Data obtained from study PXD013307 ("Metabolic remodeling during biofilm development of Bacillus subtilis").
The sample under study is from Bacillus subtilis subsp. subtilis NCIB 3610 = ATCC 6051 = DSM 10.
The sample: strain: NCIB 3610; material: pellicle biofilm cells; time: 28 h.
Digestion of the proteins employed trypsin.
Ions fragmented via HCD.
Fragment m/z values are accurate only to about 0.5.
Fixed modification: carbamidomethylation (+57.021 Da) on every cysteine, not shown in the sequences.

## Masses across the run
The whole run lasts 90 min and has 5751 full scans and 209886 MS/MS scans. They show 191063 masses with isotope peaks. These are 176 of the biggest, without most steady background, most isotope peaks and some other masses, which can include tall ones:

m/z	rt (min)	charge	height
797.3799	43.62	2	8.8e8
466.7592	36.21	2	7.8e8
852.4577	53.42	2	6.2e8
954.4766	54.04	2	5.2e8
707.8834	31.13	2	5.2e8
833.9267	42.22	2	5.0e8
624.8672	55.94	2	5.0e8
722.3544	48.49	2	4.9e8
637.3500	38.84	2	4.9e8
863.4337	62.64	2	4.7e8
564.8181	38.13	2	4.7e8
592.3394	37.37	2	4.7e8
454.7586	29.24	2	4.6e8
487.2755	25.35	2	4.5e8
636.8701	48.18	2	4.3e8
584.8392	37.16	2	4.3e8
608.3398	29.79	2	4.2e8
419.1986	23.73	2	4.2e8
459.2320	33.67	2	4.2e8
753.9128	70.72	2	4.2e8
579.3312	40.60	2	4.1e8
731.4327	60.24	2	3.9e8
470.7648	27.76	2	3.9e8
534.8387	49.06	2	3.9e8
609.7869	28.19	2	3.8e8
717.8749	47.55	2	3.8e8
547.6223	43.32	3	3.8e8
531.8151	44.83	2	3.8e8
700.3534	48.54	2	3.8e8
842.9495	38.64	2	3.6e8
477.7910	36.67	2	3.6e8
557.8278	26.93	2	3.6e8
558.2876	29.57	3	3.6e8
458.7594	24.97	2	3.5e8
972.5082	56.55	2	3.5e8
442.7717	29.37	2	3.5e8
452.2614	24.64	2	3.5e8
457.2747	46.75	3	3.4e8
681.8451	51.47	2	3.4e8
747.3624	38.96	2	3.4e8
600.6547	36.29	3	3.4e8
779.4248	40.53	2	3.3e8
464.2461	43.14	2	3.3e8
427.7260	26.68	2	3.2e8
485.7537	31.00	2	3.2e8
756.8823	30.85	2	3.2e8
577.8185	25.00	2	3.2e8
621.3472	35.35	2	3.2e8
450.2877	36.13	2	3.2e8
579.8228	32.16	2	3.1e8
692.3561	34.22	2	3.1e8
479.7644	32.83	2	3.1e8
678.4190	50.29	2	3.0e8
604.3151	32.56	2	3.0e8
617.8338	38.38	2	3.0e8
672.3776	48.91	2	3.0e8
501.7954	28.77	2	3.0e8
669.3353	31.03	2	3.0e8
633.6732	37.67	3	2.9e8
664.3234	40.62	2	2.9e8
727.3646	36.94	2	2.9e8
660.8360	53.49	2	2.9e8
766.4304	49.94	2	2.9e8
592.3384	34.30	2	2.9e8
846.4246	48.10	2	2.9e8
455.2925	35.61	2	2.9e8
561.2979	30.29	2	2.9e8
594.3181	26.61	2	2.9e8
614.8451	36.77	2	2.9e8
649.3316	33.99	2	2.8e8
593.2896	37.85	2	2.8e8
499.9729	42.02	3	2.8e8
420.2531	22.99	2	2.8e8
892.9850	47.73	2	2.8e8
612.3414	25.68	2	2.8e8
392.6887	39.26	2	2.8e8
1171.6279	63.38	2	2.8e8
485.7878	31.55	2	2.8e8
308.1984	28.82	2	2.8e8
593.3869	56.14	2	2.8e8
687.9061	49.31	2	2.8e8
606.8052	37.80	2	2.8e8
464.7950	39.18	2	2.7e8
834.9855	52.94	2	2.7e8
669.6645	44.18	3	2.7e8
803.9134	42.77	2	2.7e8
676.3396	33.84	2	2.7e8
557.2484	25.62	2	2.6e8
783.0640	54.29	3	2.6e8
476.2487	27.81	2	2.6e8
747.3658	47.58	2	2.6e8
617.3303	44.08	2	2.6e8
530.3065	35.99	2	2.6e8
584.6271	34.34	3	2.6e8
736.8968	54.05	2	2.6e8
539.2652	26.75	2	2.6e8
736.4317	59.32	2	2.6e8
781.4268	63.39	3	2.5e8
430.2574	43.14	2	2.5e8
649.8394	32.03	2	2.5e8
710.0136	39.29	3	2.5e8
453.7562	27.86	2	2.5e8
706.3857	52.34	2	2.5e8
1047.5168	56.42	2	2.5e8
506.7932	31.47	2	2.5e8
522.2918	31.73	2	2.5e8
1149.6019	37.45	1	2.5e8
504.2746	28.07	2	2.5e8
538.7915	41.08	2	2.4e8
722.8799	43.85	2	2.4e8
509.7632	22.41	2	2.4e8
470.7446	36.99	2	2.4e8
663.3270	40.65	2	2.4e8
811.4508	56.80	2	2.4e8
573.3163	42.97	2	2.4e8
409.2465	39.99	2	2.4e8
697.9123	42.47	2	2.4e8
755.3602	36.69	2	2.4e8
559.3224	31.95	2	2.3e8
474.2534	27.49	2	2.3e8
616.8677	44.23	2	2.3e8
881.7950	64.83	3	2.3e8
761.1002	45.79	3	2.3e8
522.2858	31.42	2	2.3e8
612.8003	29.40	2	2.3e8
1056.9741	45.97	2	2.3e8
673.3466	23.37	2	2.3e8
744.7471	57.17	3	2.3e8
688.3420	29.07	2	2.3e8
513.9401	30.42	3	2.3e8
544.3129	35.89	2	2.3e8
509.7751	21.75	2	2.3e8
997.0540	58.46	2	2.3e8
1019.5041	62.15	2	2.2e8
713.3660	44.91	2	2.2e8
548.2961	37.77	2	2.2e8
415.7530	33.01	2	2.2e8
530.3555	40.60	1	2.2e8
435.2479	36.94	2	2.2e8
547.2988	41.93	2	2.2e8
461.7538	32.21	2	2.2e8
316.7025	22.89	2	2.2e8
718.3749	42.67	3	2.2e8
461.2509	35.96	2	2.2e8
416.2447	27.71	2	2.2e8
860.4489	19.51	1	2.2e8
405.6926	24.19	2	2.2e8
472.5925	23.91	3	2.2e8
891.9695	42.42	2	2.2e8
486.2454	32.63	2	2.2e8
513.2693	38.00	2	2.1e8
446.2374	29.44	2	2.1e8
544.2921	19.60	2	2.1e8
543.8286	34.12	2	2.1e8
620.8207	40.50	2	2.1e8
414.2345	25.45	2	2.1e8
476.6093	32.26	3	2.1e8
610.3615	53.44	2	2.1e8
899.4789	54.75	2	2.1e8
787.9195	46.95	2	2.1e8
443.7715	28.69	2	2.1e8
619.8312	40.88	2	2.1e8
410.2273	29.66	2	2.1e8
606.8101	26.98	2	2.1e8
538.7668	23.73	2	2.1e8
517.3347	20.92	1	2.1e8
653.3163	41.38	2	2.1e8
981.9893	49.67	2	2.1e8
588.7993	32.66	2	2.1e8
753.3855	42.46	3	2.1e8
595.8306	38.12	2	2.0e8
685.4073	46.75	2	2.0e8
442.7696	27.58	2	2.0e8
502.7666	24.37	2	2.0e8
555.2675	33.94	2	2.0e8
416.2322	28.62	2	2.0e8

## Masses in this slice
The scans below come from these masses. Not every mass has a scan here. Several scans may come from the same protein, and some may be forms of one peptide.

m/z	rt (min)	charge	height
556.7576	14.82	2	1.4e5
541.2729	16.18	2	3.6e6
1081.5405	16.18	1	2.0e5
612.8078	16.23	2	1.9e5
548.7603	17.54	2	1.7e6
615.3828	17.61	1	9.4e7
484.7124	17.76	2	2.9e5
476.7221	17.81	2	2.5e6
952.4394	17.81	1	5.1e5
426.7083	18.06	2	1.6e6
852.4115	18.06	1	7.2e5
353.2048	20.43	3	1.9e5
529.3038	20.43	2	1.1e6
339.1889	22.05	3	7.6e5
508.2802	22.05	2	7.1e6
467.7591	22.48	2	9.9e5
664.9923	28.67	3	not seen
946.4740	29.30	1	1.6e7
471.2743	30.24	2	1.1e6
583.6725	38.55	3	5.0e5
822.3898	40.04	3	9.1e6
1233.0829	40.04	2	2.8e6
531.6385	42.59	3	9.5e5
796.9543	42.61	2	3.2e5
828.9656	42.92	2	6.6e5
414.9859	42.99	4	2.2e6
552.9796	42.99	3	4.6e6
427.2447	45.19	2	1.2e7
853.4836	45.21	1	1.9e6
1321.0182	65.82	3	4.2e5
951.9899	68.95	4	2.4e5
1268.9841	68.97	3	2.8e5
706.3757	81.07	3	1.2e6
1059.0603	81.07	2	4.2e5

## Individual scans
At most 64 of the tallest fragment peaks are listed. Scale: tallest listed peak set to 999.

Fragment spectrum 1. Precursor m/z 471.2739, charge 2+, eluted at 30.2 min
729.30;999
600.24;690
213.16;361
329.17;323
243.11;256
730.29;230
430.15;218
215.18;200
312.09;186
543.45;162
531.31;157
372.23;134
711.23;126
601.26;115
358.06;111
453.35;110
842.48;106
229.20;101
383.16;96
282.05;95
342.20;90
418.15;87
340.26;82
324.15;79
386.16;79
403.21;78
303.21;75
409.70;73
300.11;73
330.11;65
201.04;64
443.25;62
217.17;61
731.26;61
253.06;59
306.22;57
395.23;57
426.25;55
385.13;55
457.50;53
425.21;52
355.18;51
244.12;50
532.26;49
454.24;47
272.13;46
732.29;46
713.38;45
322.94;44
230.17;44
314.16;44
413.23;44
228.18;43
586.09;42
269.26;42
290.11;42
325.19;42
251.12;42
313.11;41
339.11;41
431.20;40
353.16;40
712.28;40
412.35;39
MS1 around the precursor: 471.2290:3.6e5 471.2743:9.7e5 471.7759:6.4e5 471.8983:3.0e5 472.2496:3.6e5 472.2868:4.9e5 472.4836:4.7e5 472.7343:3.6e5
Match: VLEGLTPGR
Estimated probability: 99%
Source protein: Uncharacterized protein YwcH (ywcH, P39606)
Explained peaks:
y7: 729.30
y6: 600.24
b2: 213.16
y3: 329.17
y7 13C: 730.29
y4: 430.15
y2-NH3: 215.18
y3-NH3: 312.09
y5: 543.45
y6 13C: 601.26
y8: 842.48
b3: 342.20
b3-H2O: 324.15
a3: 314.16
y4 13C: 431.20

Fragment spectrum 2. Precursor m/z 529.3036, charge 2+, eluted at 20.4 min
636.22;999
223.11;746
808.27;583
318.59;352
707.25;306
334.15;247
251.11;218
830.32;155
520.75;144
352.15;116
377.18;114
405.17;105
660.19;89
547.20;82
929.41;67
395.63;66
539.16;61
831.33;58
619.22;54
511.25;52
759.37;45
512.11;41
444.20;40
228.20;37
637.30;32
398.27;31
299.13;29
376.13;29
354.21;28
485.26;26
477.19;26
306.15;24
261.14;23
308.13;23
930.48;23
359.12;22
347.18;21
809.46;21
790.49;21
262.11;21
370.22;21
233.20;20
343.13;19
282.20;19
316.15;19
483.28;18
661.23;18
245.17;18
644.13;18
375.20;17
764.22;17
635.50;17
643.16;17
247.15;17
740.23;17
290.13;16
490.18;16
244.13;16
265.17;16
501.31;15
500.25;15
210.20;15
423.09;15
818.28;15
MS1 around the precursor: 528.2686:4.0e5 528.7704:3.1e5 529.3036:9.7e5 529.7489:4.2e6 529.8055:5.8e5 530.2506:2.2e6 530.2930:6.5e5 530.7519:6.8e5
Match: KVAVLGGDGNK
Estimated probability: 99%
Source protein: GTP cyclohydrolase 1 type 2 homolog (yqfO, P54472)
Explained peaks:
y9: 830.32
y7: 660.19
y6: 547.20
y10: 929.41
y9 13C: 831.33
b5: 511.25
y8: 759.37
b2: 228.20
b4: 398.27
b3: 299.13
y2: 261.14
y10 13C: 930.48
a4: 370.22
y7 13C: 661.23

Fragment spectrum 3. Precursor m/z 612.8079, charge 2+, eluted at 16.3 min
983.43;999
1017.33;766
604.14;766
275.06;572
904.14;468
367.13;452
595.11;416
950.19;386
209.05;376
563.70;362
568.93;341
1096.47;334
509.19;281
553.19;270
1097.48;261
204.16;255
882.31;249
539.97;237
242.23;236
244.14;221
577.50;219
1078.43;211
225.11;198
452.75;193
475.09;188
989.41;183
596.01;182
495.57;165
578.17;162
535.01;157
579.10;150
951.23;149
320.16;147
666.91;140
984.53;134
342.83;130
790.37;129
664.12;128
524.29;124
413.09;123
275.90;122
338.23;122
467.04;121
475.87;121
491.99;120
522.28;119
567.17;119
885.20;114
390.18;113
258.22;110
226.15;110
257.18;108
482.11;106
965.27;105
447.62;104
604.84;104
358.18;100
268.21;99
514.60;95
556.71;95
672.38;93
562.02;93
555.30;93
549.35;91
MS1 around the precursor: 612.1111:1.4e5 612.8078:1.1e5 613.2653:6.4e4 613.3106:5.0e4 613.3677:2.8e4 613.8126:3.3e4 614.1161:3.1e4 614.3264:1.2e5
Match: KLTSMCNDKK
Estimated probability: 99%
Source protein: GTP cyclohydrolase 1 type 2 homolog (yqfO, P54472)
Explained peaks:
y8: 983.43
parent-H2O 2+: 604.14
y2: 275.06
b8: 950.19
y9: 1096.47
y9 13C: 1097.48
y7: 882.31
b2: 242.23
b9: 1078.43
b2-NH3: 225.11
b8 13C: 951.23
y8 13C: 984.53
y5: 664.12
b4-NH3: 413.09
y3: 390.18
y2-NH3: 258.22
y2-H2O: 257.18

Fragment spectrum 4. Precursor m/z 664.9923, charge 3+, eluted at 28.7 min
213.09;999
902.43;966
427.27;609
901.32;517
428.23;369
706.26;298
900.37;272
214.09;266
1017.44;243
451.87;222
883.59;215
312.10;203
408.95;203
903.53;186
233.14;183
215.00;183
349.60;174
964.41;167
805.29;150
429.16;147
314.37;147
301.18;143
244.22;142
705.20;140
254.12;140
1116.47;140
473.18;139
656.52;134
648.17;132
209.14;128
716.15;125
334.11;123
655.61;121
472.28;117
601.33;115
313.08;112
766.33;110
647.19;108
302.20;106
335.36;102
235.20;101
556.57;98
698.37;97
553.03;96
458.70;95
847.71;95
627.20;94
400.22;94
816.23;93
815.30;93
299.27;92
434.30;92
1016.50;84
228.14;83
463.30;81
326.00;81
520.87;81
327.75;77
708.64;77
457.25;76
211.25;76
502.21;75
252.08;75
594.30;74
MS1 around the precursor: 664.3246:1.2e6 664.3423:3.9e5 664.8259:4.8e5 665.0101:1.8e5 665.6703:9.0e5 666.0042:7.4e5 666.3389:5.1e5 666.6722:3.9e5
Match: unidentified

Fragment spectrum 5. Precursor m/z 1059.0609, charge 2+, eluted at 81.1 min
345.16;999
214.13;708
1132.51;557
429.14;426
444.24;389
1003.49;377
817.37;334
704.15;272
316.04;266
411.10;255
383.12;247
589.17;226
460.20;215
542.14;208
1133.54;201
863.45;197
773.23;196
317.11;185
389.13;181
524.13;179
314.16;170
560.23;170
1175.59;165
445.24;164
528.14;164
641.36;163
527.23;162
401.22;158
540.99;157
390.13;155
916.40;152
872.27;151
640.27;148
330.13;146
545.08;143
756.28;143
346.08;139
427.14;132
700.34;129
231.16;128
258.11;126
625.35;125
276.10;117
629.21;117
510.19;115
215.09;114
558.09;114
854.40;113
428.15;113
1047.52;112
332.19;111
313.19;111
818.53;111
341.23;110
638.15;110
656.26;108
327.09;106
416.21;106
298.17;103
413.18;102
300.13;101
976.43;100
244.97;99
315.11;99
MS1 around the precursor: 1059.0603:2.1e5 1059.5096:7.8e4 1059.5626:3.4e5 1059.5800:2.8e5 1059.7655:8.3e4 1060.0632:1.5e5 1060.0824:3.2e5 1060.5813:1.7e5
Match: NVMVTLDVLESVIDEAIEK
Estimated probability: 99%
Source protein: GTP cyclohydrolase 1 type 2 homolog (yqfO, P54472)
Explained peaks:
b3: 345.16
b2: 214.13
y10: 1132.51
b4: 444.24
y9: 1003.49
y7: 817.37
y6: 704.15
y5: 589.17
y4: 460.20
y10 13C: 1133.54
b7: 773.23
y3: 389.13
b5-NH3: 528.14
b6-NH3: 641.36
b5-H2O: 527.23
y8: 916.40
b8: 872.27
b6-H2O: 640.27
b5: 545.08
b7-NH3: 756.28
b4-NH3: 427.14
y2-H2O: 258.11
y2: 276.10
b8-H2O: 854.40
y7 13C: 818.53
b3-H2O: 327.09
a4: 416.21

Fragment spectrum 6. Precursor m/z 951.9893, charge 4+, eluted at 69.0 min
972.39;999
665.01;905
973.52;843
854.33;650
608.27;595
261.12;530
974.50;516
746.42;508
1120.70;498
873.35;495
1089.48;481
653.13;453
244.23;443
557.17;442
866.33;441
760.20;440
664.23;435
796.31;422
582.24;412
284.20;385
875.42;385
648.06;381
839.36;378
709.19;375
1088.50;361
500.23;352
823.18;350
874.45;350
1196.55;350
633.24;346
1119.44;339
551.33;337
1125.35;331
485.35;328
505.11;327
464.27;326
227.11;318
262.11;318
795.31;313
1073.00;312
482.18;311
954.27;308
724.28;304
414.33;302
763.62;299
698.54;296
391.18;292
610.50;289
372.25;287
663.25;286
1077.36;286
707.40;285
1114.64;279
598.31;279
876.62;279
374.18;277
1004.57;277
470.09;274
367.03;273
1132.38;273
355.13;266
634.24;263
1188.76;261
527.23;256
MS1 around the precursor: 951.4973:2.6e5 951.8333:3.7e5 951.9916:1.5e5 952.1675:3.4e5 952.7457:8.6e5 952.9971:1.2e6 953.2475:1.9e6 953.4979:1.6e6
Match: VSLSILDQSPVSEGSNAETALQQTVALAQAAEDLGYK picked at isotope +1
Estimated probability: 55%
Source protein: Uncharacterized protein YwcH (ywcH, P39606), if the peptide is right
Explained peaks:
y8: 866.33
b5: 500.23
y23 2+: 1196.55
y7: 795.31
y6: 724.28
y3: 367.03

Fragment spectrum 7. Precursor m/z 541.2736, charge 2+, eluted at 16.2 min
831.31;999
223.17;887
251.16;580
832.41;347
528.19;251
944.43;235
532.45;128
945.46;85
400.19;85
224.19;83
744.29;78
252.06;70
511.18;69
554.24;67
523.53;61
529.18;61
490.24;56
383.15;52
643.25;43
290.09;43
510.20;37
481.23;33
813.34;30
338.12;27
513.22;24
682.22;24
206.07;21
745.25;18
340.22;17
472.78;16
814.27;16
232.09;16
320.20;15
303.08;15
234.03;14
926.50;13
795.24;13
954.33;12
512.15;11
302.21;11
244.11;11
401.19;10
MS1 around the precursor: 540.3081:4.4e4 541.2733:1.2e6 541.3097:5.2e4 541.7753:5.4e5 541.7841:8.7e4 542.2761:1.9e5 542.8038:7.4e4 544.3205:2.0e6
Match: HISTDQPAGR
Estimated probability: 99%
Source protein: GTP cyclohydrolase 1 type 2 homolog (yqfO, P54472)
Explained peaks:
y8: 831.31
a2: 223.17
b2: 251.16
y8 13C: 832.41
y5: 528.19
y9: 944.43
parent-H2O 2+: 532.45
y9 13C: 945.46
y4: 400.19
y7: 744.29
y5-NH3: 511.18
b5: 554.24
y5 13C: 529.18
y4-NH3: 383.15
y6: 643.25
y5-H2O: 510.20
y8-H2O: 813.34
b3: 338.12
b6: 682.22
y7 13C: 745.25
y2: 232.09
y3: 303.08
y5-NH3 13C: 512.15
y4 13C: 401.19

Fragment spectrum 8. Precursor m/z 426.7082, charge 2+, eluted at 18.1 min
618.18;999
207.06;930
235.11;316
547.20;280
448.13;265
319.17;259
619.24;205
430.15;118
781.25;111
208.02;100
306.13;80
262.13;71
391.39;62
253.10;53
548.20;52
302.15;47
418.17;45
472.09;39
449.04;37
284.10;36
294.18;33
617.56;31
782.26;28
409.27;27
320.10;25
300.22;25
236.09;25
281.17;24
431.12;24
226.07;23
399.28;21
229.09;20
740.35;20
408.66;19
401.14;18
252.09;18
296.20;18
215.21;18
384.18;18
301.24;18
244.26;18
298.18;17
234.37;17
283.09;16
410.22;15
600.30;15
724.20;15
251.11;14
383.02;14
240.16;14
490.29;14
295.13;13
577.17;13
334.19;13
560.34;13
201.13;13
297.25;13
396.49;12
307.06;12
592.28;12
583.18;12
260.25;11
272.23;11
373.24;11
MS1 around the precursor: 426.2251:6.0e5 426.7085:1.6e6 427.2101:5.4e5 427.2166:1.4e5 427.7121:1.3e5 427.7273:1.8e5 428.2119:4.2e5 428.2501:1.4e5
Match: AYAVEGDK
Estimated probability: 99%
Source protein: GTP cyclohydrolase 1 type 2 homolog (yqfO, P54472)
Explained peaks:
y6: 618.18
a2: 207.06
b2: 235.11
y5: 547.20
y4: 448.13
y3: 319.17
y6 13C: 619.24
y4-H2O: 430.15
y7: 781.25
b3: 306.13
y2: 262.13
y5 13C: 548.20
y3-NH3: 302.15
y4 13C: 449.04
y7 13C: 782.26

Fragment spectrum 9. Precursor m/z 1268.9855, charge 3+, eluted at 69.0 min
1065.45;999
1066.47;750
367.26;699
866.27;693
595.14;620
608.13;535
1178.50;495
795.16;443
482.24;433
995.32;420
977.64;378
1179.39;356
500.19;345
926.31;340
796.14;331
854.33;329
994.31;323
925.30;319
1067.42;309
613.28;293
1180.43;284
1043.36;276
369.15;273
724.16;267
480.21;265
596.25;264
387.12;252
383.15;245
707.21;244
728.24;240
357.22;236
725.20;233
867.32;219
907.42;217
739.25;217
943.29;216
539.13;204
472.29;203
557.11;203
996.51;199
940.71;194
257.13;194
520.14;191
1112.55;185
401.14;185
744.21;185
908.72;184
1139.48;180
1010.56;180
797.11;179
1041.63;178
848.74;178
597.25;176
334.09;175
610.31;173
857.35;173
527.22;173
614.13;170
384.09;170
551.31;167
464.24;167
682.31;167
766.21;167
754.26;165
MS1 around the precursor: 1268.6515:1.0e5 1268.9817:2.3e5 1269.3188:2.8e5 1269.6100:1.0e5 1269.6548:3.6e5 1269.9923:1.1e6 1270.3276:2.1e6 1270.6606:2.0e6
Match: VSLSILDQSPVSEGSNAETALQQTVALAQAAEDLGYK picked at isotope +1
Estimated probability: 80%
Source protein: Uncharacterized protein YwcH (ywcH, P39606), if the peptide is right
Explained peaks:
y10: 1065.45
y10 13C: 1066.47
y3: 367.26
y8: 866.27
y5: 595.14
y11: 1178.50
y7: 795.16
b5-H2O: 482.24
y11 13C: 1179.39
b5: 500.19
y9: 994.31
b9-H2O: 925.30
b6: 613.28
b4-H2O: 369.15
y6: 724.16
y4: 480.21
y5 13C: 596.25
b4: 387.12
b7: 728.24
y8 13C: 867.32
b18 2+: 907.42
b9: 943.29
a5 or b9 2+: 472.29
b11: 1139.48

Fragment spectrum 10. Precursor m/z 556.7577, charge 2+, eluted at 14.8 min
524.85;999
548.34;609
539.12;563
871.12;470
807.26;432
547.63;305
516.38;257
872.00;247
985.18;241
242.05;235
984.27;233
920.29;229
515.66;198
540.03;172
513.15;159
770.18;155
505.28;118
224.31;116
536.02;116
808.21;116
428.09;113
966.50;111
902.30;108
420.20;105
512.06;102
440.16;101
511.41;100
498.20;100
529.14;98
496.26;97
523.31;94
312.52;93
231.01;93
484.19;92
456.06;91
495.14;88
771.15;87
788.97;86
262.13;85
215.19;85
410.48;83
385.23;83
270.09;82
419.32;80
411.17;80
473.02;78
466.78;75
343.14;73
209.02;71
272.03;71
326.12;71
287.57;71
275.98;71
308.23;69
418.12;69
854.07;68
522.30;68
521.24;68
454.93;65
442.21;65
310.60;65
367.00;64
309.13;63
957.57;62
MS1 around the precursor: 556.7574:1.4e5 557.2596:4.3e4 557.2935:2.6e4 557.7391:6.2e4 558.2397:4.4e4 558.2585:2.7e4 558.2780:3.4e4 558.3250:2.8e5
Compared with scan 3, the neutral mass is about 112.10 Da lighter. Recurring here: scan 3's b2. Moved by the same mass: scan 3's y7 to 770.18 (y6 here), y8 to 871.12 (y7 here), y9 to 984.27 (y8 here).
Match: KLTSM[Oxidation]CNDK
Estimated probability: 99%
Source protein: GTP cyclohydrolase 1 type 2 homolog (yqfO, P54472)
Explained peaks:
y7: 871.12
parent-H2O 2+: 547.63
y7 13C: 872.00
b2: 242.05
y8: 984.27
y6: 770.18
y4: 536.02
y6 13C: 771.15
y2: 262.13
b3: 343.14
b3-NH3: 326.12

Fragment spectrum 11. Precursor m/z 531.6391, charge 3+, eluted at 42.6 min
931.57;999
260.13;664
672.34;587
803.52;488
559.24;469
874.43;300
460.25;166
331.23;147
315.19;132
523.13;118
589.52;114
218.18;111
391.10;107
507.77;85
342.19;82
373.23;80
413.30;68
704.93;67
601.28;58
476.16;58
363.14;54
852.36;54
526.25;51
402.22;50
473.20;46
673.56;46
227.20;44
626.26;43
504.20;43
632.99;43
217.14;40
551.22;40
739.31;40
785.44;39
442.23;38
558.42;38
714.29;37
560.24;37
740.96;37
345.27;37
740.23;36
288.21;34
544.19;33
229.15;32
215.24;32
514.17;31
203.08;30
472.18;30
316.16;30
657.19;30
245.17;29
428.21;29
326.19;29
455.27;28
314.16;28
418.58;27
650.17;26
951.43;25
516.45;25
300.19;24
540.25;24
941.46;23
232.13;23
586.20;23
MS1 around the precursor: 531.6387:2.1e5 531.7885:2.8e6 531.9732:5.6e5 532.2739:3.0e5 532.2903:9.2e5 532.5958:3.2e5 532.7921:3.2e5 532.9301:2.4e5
Match: LAGSSPEVLISHIAAK
Estimated probability: 90%
Source protein: Uncharacterized protein YwcH (ywcH, P39606)
Explained peaks:
y11 2+: 589.52
y2: 218.18
y14 2+: 704.93
y8: 852.36
y4: 402.22
y6: 626.26
y12 2+: 632.99
y7: 739.31
y9: 951.43

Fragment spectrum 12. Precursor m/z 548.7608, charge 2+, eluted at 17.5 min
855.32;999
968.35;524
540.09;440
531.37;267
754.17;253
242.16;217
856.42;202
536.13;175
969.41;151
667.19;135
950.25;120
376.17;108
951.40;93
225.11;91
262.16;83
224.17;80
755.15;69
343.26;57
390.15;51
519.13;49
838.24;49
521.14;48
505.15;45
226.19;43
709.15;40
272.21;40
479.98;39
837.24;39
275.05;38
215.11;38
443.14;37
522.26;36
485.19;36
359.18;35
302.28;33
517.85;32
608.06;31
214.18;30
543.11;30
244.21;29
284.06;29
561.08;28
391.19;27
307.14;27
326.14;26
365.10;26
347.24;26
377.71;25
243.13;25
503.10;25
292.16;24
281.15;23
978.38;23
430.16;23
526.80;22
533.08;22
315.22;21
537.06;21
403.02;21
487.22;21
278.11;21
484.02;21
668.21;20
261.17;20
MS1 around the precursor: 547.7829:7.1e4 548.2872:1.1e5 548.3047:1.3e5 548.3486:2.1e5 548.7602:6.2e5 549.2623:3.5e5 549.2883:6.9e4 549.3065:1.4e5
Relative to scan 10, the neutral mass is about 15.99 Da lighter. Shared peaks include scan 10's b2, b3, y2 and y4. Shifted by that mass: scan 10's y6 to 754.17, y7 to 855.32, y8 to 968.35.
Match: KLTSMCNDK
Estimated probability: 99%
Source protein: GTP cyclohydrolase 1 type 2 homolog (yqfO, P54472)
Explained peaks:
y7: 855.32
y8: 968.35
parent-H2O 2+: 540.09
y6: 754.17
b2: 242.16
y7 13C: 856.42
y4: 536.13
y8 13C: 969.41
y5: 667.19
b8: 950.25
y3: 376.17
b8 13C: 951.40
b2-NH3: 225.11
y2: 262.16
b2-H2O: 224.17
y6 13C: 755.15
b3: 343.26
y4-NH3: 519.13
y7-NH3: 838.24
y7-H2O: 837.24
y3-NH3: 359.18
a2: 214.18
b3-NH3: 326.14
b4: 430.16
a3: 315.22
y4 13C: 537.06
y5 13C: 668.21

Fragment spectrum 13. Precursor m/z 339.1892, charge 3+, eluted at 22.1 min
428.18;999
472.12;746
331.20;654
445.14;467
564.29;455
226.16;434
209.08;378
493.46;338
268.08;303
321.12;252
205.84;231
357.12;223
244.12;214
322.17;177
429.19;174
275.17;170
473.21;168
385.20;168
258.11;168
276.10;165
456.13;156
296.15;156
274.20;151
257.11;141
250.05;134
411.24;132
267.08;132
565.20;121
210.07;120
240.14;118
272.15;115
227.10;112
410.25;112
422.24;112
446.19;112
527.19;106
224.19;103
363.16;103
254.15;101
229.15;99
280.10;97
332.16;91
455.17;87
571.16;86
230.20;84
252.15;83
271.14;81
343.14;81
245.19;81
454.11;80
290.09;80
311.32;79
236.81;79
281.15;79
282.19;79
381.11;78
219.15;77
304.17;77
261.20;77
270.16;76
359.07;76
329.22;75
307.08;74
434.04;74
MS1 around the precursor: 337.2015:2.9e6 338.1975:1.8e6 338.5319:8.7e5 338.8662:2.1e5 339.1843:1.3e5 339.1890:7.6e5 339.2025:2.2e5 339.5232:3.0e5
Match: DKLDVNGVR
Estimated probability: 99%
Source protein: GTP cyclohydrolase 1 type 2 homolog (yqfO, P54472)
Explained peaks:
b4: 472.12
y3: 331.20
y4: 445.14
b3: 357.12
b2: 244.12
b4 13C: 473.21
y2: 274.20
y4 13C: 446.19
b5: 571.16
b6 2+: 343.14
b4 2+: 236.81
a3: 329.22

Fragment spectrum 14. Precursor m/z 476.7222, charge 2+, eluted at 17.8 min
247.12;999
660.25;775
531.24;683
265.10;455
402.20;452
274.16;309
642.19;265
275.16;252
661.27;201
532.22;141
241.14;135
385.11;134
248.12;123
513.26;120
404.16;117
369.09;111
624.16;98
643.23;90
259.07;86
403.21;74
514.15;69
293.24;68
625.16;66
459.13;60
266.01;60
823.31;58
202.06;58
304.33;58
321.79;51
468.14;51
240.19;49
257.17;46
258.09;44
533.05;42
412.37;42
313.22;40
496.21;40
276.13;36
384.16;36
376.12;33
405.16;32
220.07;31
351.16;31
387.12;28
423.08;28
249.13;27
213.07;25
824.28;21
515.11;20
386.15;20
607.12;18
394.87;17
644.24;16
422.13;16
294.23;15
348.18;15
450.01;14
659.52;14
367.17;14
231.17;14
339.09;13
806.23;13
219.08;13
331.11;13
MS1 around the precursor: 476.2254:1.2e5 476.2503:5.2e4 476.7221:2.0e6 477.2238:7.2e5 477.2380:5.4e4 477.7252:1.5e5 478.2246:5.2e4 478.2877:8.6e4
Match: EYEEQVR
Estimated probability: 99%
Source protein: GTP cyclohydrolase 1 type 2 homolog (yqfO, P54472)
Explained peaks:
y5: 660.25
y4: 531.24
a2: 265.10
y3: 402.20
y2: 274.16
y5-H2O: 642.19
y5 13C: 661.27
y4 13C: 532.22
y3-NH3: 385.11
y4-H2O: 513.26
b3-H2O: 404.16
y3 13C: 403.21
y6: 823.31
y3-H2O: 384.16
b3-H2O 13C: 405.16
y6 13C: 824.28
y3-NH3 13C: 386.15

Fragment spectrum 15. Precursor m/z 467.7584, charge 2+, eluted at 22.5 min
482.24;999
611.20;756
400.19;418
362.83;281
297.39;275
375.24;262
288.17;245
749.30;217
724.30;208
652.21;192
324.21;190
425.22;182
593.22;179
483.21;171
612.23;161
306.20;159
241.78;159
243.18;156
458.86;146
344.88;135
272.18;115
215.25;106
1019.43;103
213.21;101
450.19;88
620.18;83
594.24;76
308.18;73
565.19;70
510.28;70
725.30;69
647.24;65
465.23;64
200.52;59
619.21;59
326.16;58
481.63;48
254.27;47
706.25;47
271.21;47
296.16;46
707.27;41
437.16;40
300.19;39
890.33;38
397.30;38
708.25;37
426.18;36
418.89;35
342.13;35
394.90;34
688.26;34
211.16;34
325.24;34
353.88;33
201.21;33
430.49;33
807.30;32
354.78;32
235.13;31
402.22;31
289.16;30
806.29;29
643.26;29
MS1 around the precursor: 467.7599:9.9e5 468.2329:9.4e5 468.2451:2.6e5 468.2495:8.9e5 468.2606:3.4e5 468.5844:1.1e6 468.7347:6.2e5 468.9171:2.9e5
Match: not identified

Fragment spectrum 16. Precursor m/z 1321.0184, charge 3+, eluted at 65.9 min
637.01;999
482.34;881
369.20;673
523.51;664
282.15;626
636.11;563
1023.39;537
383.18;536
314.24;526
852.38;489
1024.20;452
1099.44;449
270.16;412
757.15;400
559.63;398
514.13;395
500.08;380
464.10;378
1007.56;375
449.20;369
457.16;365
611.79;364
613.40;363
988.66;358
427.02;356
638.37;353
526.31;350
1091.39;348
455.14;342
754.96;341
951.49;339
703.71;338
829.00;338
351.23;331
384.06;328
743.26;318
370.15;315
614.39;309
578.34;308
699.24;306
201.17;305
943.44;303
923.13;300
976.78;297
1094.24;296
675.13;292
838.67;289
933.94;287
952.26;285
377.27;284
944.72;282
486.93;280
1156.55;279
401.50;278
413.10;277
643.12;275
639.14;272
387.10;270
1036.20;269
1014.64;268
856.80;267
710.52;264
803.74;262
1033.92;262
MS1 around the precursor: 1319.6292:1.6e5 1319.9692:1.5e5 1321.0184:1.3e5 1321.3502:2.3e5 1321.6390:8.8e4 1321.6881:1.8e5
Match: VSLSILDQSPVSEGSNAETALQQTVALAQAAEDLGYKR picked at isotope +1
Estimated probability: 70%
Other possibilities: VSLSILDQSPVSEGSNAETALQQTVALAQ[Deamidated]AAEDLGYKR 15%
Deamidation and a 13C precursor both add about 1 Da.
Source protein: Uncharacterized protein YwcH (ywcH, P39606)
Explained peaks, assuming the first:
y5: 636.11
y19 2+: 1023.39
b5: 500.08
b6: 613.40
y8: 951.49
b9: 943.44
b4: 387.10
y19-H2O 2+: 1014.64
y20-H2O 3+ or b7-H2O: 710.52

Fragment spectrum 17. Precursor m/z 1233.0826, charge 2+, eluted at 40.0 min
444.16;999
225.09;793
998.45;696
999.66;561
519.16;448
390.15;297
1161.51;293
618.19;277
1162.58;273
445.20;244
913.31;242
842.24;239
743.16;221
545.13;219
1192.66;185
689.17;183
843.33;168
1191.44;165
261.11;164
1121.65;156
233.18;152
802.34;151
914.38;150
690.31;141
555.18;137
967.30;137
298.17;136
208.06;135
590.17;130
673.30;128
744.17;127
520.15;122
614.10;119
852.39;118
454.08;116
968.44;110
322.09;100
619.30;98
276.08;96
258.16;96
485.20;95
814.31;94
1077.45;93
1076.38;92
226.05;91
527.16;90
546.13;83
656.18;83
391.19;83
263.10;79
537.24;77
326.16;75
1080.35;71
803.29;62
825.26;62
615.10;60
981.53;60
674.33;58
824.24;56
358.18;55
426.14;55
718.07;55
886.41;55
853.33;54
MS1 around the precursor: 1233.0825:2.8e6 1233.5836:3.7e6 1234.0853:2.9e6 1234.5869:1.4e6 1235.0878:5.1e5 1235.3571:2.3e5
Match: SHPYEEVAYDIYPVEQTPAEK
Estimated probability: 99%
Source protein: GTP cyclohydrolase 1 type 2 homolog (yqfO, P54472)
Explained peaks:
y4: 444.16
b2: 225.09
y9: 998.45
y10: 1161.51
y10 13C: 1162.58
y4 13C: 445.20
b8: 913.31
b7: 842.24
b6: 743.16
y5: 545.13
b7 13C: 843.33
b10: 1191.44
y7: 802.34
b8 13C: 914.38
y6: 673.30
b6 13C: 744.17
b5: 614.10
b3: 322.09
y2: 276.08
b4: 485.20
a7: 814.31
b9: 1076.38
y5-H2O: 527.16
y5 13C: 546.13
y7 13C: 803.29
b7-NH3: 825.26
b5 13C: 615.10
y9-NH3: 981.53
y6 13C: 674.33
b7-H2O: 824.24
y4-H2O: 426.14

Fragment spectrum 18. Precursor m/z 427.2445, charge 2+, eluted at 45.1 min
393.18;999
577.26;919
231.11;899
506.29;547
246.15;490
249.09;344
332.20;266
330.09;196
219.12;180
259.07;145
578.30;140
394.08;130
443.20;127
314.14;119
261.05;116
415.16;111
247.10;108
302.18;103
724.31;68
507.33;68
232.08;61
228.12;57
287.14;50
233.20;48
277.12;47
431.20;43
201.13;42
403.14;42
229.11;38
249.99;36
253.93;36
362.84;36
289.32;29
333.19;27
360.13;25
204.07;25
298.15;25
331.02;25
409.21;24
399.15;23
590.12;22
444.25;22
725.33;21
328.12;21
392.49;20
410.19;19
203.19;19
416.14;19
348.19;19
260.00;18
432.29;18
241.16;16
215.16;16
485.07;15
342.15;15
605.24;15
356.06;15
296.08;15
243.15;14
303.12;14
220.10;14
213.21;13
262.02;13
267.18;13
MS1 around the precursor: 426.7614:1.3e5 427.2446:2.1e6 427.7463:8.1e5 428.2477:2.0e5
Match: EFALFVK
Estimated probability: 90%
Source protein: GTP cyclohydrolase 1 type 2 homolog (yqfO, P54472)
Explained peaks:
y3: 393.18
y5: 577.26
y4: 506.29
y2: 246.15
a2: 249.09
b3-H2O: 330.09
b2-H2O: 259.07
y5 13C: 578.30
y3 13C: 394.08
b4-H2O: 443.20
y6: 724.31
y4 13C: 507.33
y2-H2O: 228.12
b2: 277.12
b4-H2O 13C: 444.25
y6 13C: 725.33

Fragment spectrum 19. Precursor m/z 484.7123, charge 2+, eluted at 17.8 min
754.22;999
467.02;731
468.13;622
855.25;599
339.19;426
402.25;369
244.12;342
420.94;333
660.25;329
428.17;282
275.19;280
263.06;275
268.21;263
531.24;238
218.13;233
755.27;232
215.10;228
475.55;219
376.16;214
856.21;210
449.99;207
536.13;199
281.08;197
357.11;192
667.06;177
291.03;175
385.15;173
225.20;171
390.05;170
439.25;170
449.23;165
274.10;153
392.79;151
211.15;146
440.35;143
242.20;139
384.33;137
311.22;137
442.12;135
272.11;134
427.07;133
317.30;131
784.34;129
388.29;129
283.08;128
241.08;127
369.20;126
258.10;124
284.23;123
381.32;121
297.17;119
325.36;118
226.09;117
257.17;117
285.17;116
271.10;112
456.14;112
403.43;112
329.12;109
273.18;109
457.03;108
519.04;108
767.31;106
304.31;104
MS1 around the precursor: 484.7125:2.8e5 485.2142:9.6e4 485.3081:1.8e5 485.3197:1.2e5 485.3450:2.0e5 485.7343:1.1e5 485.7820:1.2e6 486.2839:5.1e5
Compared with scan 12, the neutral mass is about 128.10 Da lighter. Recurring here: that scan's y3, y4, y6 and y7. Shifted by that mass: scan 12's b3 to 215.10 (b2 here).
Match: LTSMCNDK
Estimated probability: 99%
Source protein: GTP cyclohydrolase 1 type 2 homolog (yqfO, P54472)
Explained peaks:
y6: 754.22
y7: 855.25
y6 13C: 755.27
b2: 215.10
parent-H2O 2+: 475.55
y3: 376.16
y7 13C: 856.21
y4: 536.13
a3: 274.10

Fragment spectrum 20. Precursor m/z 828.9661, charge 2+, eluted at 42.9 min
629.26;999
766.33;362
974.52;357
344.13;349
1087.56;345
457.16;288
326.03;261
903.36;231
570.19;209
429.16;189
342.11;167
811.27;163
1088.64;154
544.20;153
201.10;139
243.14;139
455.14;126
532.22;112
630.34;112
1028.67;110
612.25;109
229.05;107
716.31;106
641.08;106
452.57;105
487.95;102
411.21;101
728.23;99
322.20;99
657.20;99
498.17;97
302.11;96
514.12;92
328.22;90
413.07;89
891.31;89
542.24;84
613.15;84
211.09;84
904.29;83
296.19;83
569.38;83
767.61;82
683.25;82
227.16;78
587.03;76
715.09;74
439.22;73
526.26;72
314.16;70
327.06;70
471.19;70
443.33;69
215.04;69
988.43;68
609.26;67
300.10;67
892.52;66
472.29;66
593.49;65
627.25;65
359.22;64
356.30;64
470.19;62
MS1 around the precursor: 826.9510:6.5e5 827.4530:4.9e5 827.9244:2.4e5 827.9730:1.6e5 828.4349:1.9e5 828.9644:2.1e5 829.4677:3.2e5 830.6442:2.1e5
Match: EVDLIIAHHPPIFR
Estimated probability: 99%
Source protein: GTP cyclohydrolase 1 type 2 homolog (yqfO, P54472)
Explained peaks:
y5: 629.26
y6: 766.33
y8: 974.52
b3: 344.13
y9: 1087.56
b4: 457.16
b3-H2O: 326.03
y7: 903.36
b5: 570.19
a4: 429.16
y9 13C: 1088.64
y9 2+: 544.20
a2: 201.10
y4: 532.22
y5 13C: 630.34
y5-NH3: 612.25
b2: 229.05
y8 2+: 487.95
y2: 322.20
b8: 891.31
a5: 542.24
b2-H2O: 211.09
y7 13C: 904.29
b6: 683.25
y12 2+: 715.09
b4-H2O: 439.22

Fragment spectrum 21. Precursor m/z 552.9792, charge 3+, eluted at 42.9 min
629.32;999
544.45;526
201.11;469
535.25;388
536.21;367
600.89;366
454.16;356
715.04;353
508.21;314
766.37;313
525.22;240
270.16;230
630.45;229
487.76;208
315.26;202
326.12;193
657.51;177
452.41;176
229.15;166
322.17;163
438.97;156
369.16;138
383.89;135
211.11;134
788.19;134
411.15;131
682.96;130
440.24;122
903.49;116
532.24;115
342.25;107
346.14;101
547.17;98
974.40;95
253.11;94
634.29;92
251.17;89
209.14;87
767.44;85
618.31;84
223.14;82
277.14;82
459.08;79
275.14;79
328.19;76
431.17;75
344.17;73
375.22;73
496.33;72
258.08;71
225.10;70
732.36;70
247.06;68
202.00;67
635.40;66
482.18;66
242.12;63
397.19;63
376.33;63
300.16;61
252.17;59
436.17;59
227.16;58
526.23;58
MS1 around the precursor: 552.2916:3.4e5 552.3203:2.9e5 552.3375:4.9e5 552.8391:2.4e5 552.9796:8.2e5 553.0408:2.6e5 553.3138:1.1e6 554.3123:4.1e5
Same neutral mass as scan 20, in a different charge state and at about the same time. The peaks in common include scan 20's y4, y5, y6, y7, y8, y8 2+, y9 2+ and y12 2+.
Match: EVDLIIAHHPPIFR
Estimated probability: 99%
Source protein: GTP cyclohydrolase 1 type 2 homolog (yqfO, P54472)
Explained peaks:
y5: 629.32
y9 2+: 544.45
a2: 201.11
y10 2+: 600.89
y12 2+: 715.04
y6: 766.37
y5 13C: 630.45
y8 2+: 487.76
y5 2+: 315.26
b3-H2O: 326.12
y11 2+: 657.51
y7 2+: 452.41
b2: 229.15
y2: 322.17
y6 2+: 383.89
b2-H2O: 211.11
y7: 903.49
y4: 532.24
parent-H2O 3+: 547.17
y8: 974.40
y6 13C: 767.44
b3: 344.17

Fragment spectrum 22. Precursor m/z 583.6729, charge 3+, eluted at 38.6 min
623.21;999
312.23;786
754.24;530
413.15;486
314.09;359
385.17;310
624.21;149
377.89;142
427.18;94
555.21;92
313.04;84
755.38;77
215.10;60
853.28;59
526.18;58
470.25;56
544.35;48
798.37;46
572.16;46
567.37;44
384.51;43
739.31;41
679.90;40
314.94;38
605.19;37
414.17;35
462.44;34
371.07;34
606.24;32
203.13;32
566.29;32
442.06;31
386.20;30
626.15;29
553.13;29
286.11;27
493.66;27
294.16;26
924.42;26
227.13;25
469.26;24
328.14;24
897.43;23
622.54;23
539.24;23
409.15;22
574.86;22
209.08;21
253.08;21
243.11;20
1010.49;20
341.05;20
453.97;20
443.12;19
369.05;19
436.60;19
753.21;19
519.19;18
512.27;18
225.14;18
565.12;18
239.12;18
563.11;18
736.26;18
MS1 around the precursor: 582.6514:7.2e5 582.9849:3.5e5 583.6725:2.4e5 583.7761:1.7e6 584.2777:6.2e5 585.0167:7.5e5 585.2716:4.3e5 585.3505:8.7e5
Match: RLAGSSPEVLISHIAAK
Estimated probability: 35%
Source protein: Uncharacterized protein YwcH (ywcH, P39606), if the peptide is right
Explained peaks:
y6 2+: 314.09
y4-NH3: 385.17
y8 2+: 427.18
b6-NH3: 555.21
b8: 798.37
b6: 572.16
y7: 739.31
y4-NH3 13C: 386.20
y6: 626.15
b9: 897.43
y5: 539.24
b2-NH3: 253.08
b10: 1010.49

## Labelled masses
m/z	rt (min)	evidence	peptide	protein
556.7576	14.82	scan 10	KLTSM[Oxidation]CNDK	yqfO
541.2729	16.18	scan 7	HISTDQPAGR	yqfO
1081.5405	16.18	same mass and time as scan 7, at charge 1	HISTDQPAGR	yqfO
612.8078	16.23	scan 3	KLTSMCNDKK	yqfO
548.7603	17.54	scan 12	KLTSMCNDK	yqfO
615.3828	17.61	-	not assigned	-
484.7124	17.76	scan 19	LTSMCNDK	yqfO
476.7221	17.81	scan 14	EYEEQVR	yqfO
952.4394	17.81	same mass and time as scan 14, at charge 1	EYEEQVR	yqfO
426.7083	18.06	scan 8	AYAVEGDK	yqfO
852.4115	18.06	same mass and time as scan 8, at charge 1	AYAVEGDK	yqfO
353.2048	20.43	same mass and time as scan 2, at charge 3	KVAVLGGDGNK	yqfO
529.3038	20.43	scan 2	KVAVLGGDGNK	yqfO
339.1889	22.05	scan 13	DKLDVNGVR	yqfO
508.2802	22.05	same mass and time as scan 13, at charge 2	DKLDVNGVR	yqfO
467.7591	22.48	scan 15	not assigned	-
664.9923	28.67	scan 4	not assigned	-
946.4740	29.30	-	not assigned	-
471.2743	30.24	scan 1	VLEGLTPGR	ywcH
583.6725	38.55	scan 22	RLAGSSPEVLISHIAAK (only a guess)	ywcH, if the peptide is right
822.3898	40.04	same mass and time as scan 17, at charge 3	SHPYEEVAYDIYPVEQTPAEK	yqfO
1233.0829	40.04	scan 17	SHPYEEVAYDIYPVEQTPAEK	yqfO
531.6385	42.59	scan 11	LAGSSPEVLISHIAAK	ywcH
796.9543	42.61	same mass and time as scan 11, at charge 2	LAGSSPEVLISHIAAK	ywcH
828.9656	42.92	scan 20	EVDLIIAHHPPIFR	yqfO
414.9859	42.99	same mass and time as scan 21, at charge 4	EVDLIIAHHPPIFR	yqfO
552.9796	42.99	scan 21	EVDLIIAHHPPIFR	yqfO
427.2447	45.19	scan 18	EFALFVK	yqfO
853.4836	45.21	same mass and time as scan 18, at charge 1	EFALFVK	yqfO
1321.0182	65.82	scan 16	VSLSILDQSPVSEGSNAETALQQTVALAQAAEDLGYKR picked at isotope +1 (uncertain)	ywcH
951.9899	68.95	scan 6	VSLSILDQSPVSEGSNAETALQQTVALAQAAEDLGYK picked at isotope +1 (uncertain)	ywcH, if the peptide is right
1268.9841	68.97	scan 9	VSLSILDQSPVSEGSNAETALQQTVALAQAAEDLGYK picked at isotope +1 (uncertain)	ywcH, if the peptide is right
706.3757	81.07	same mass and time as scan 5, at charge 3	NVMVTLDVLESVIDEAIEK	yqfO
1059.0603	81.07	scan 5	NVMVTLDVLESVIDEAIEK	yqfO

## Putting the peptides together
- Scans 1, 11 and 16: 3 peptides of Uncharacterized protein YwcH (ywcH, P39606). These scans cover residues 2-39, 51-66 and 93-101 of its 333 residues. Scans 6, 9 and 22 may belong here too.
- Scans 2, 3, 5, 7, 8, 10, 12, 13, 14, 17, 18, 19, 20 and 21: 12 peptides of GTP cyclohydrolase 1 type 2 homolog (yqfO, P54472). These scans cover residues 21-28, 42-74, 78-87, 147-153, 223-243, 259-274, 285-295 and 346-355 of its 373 residues.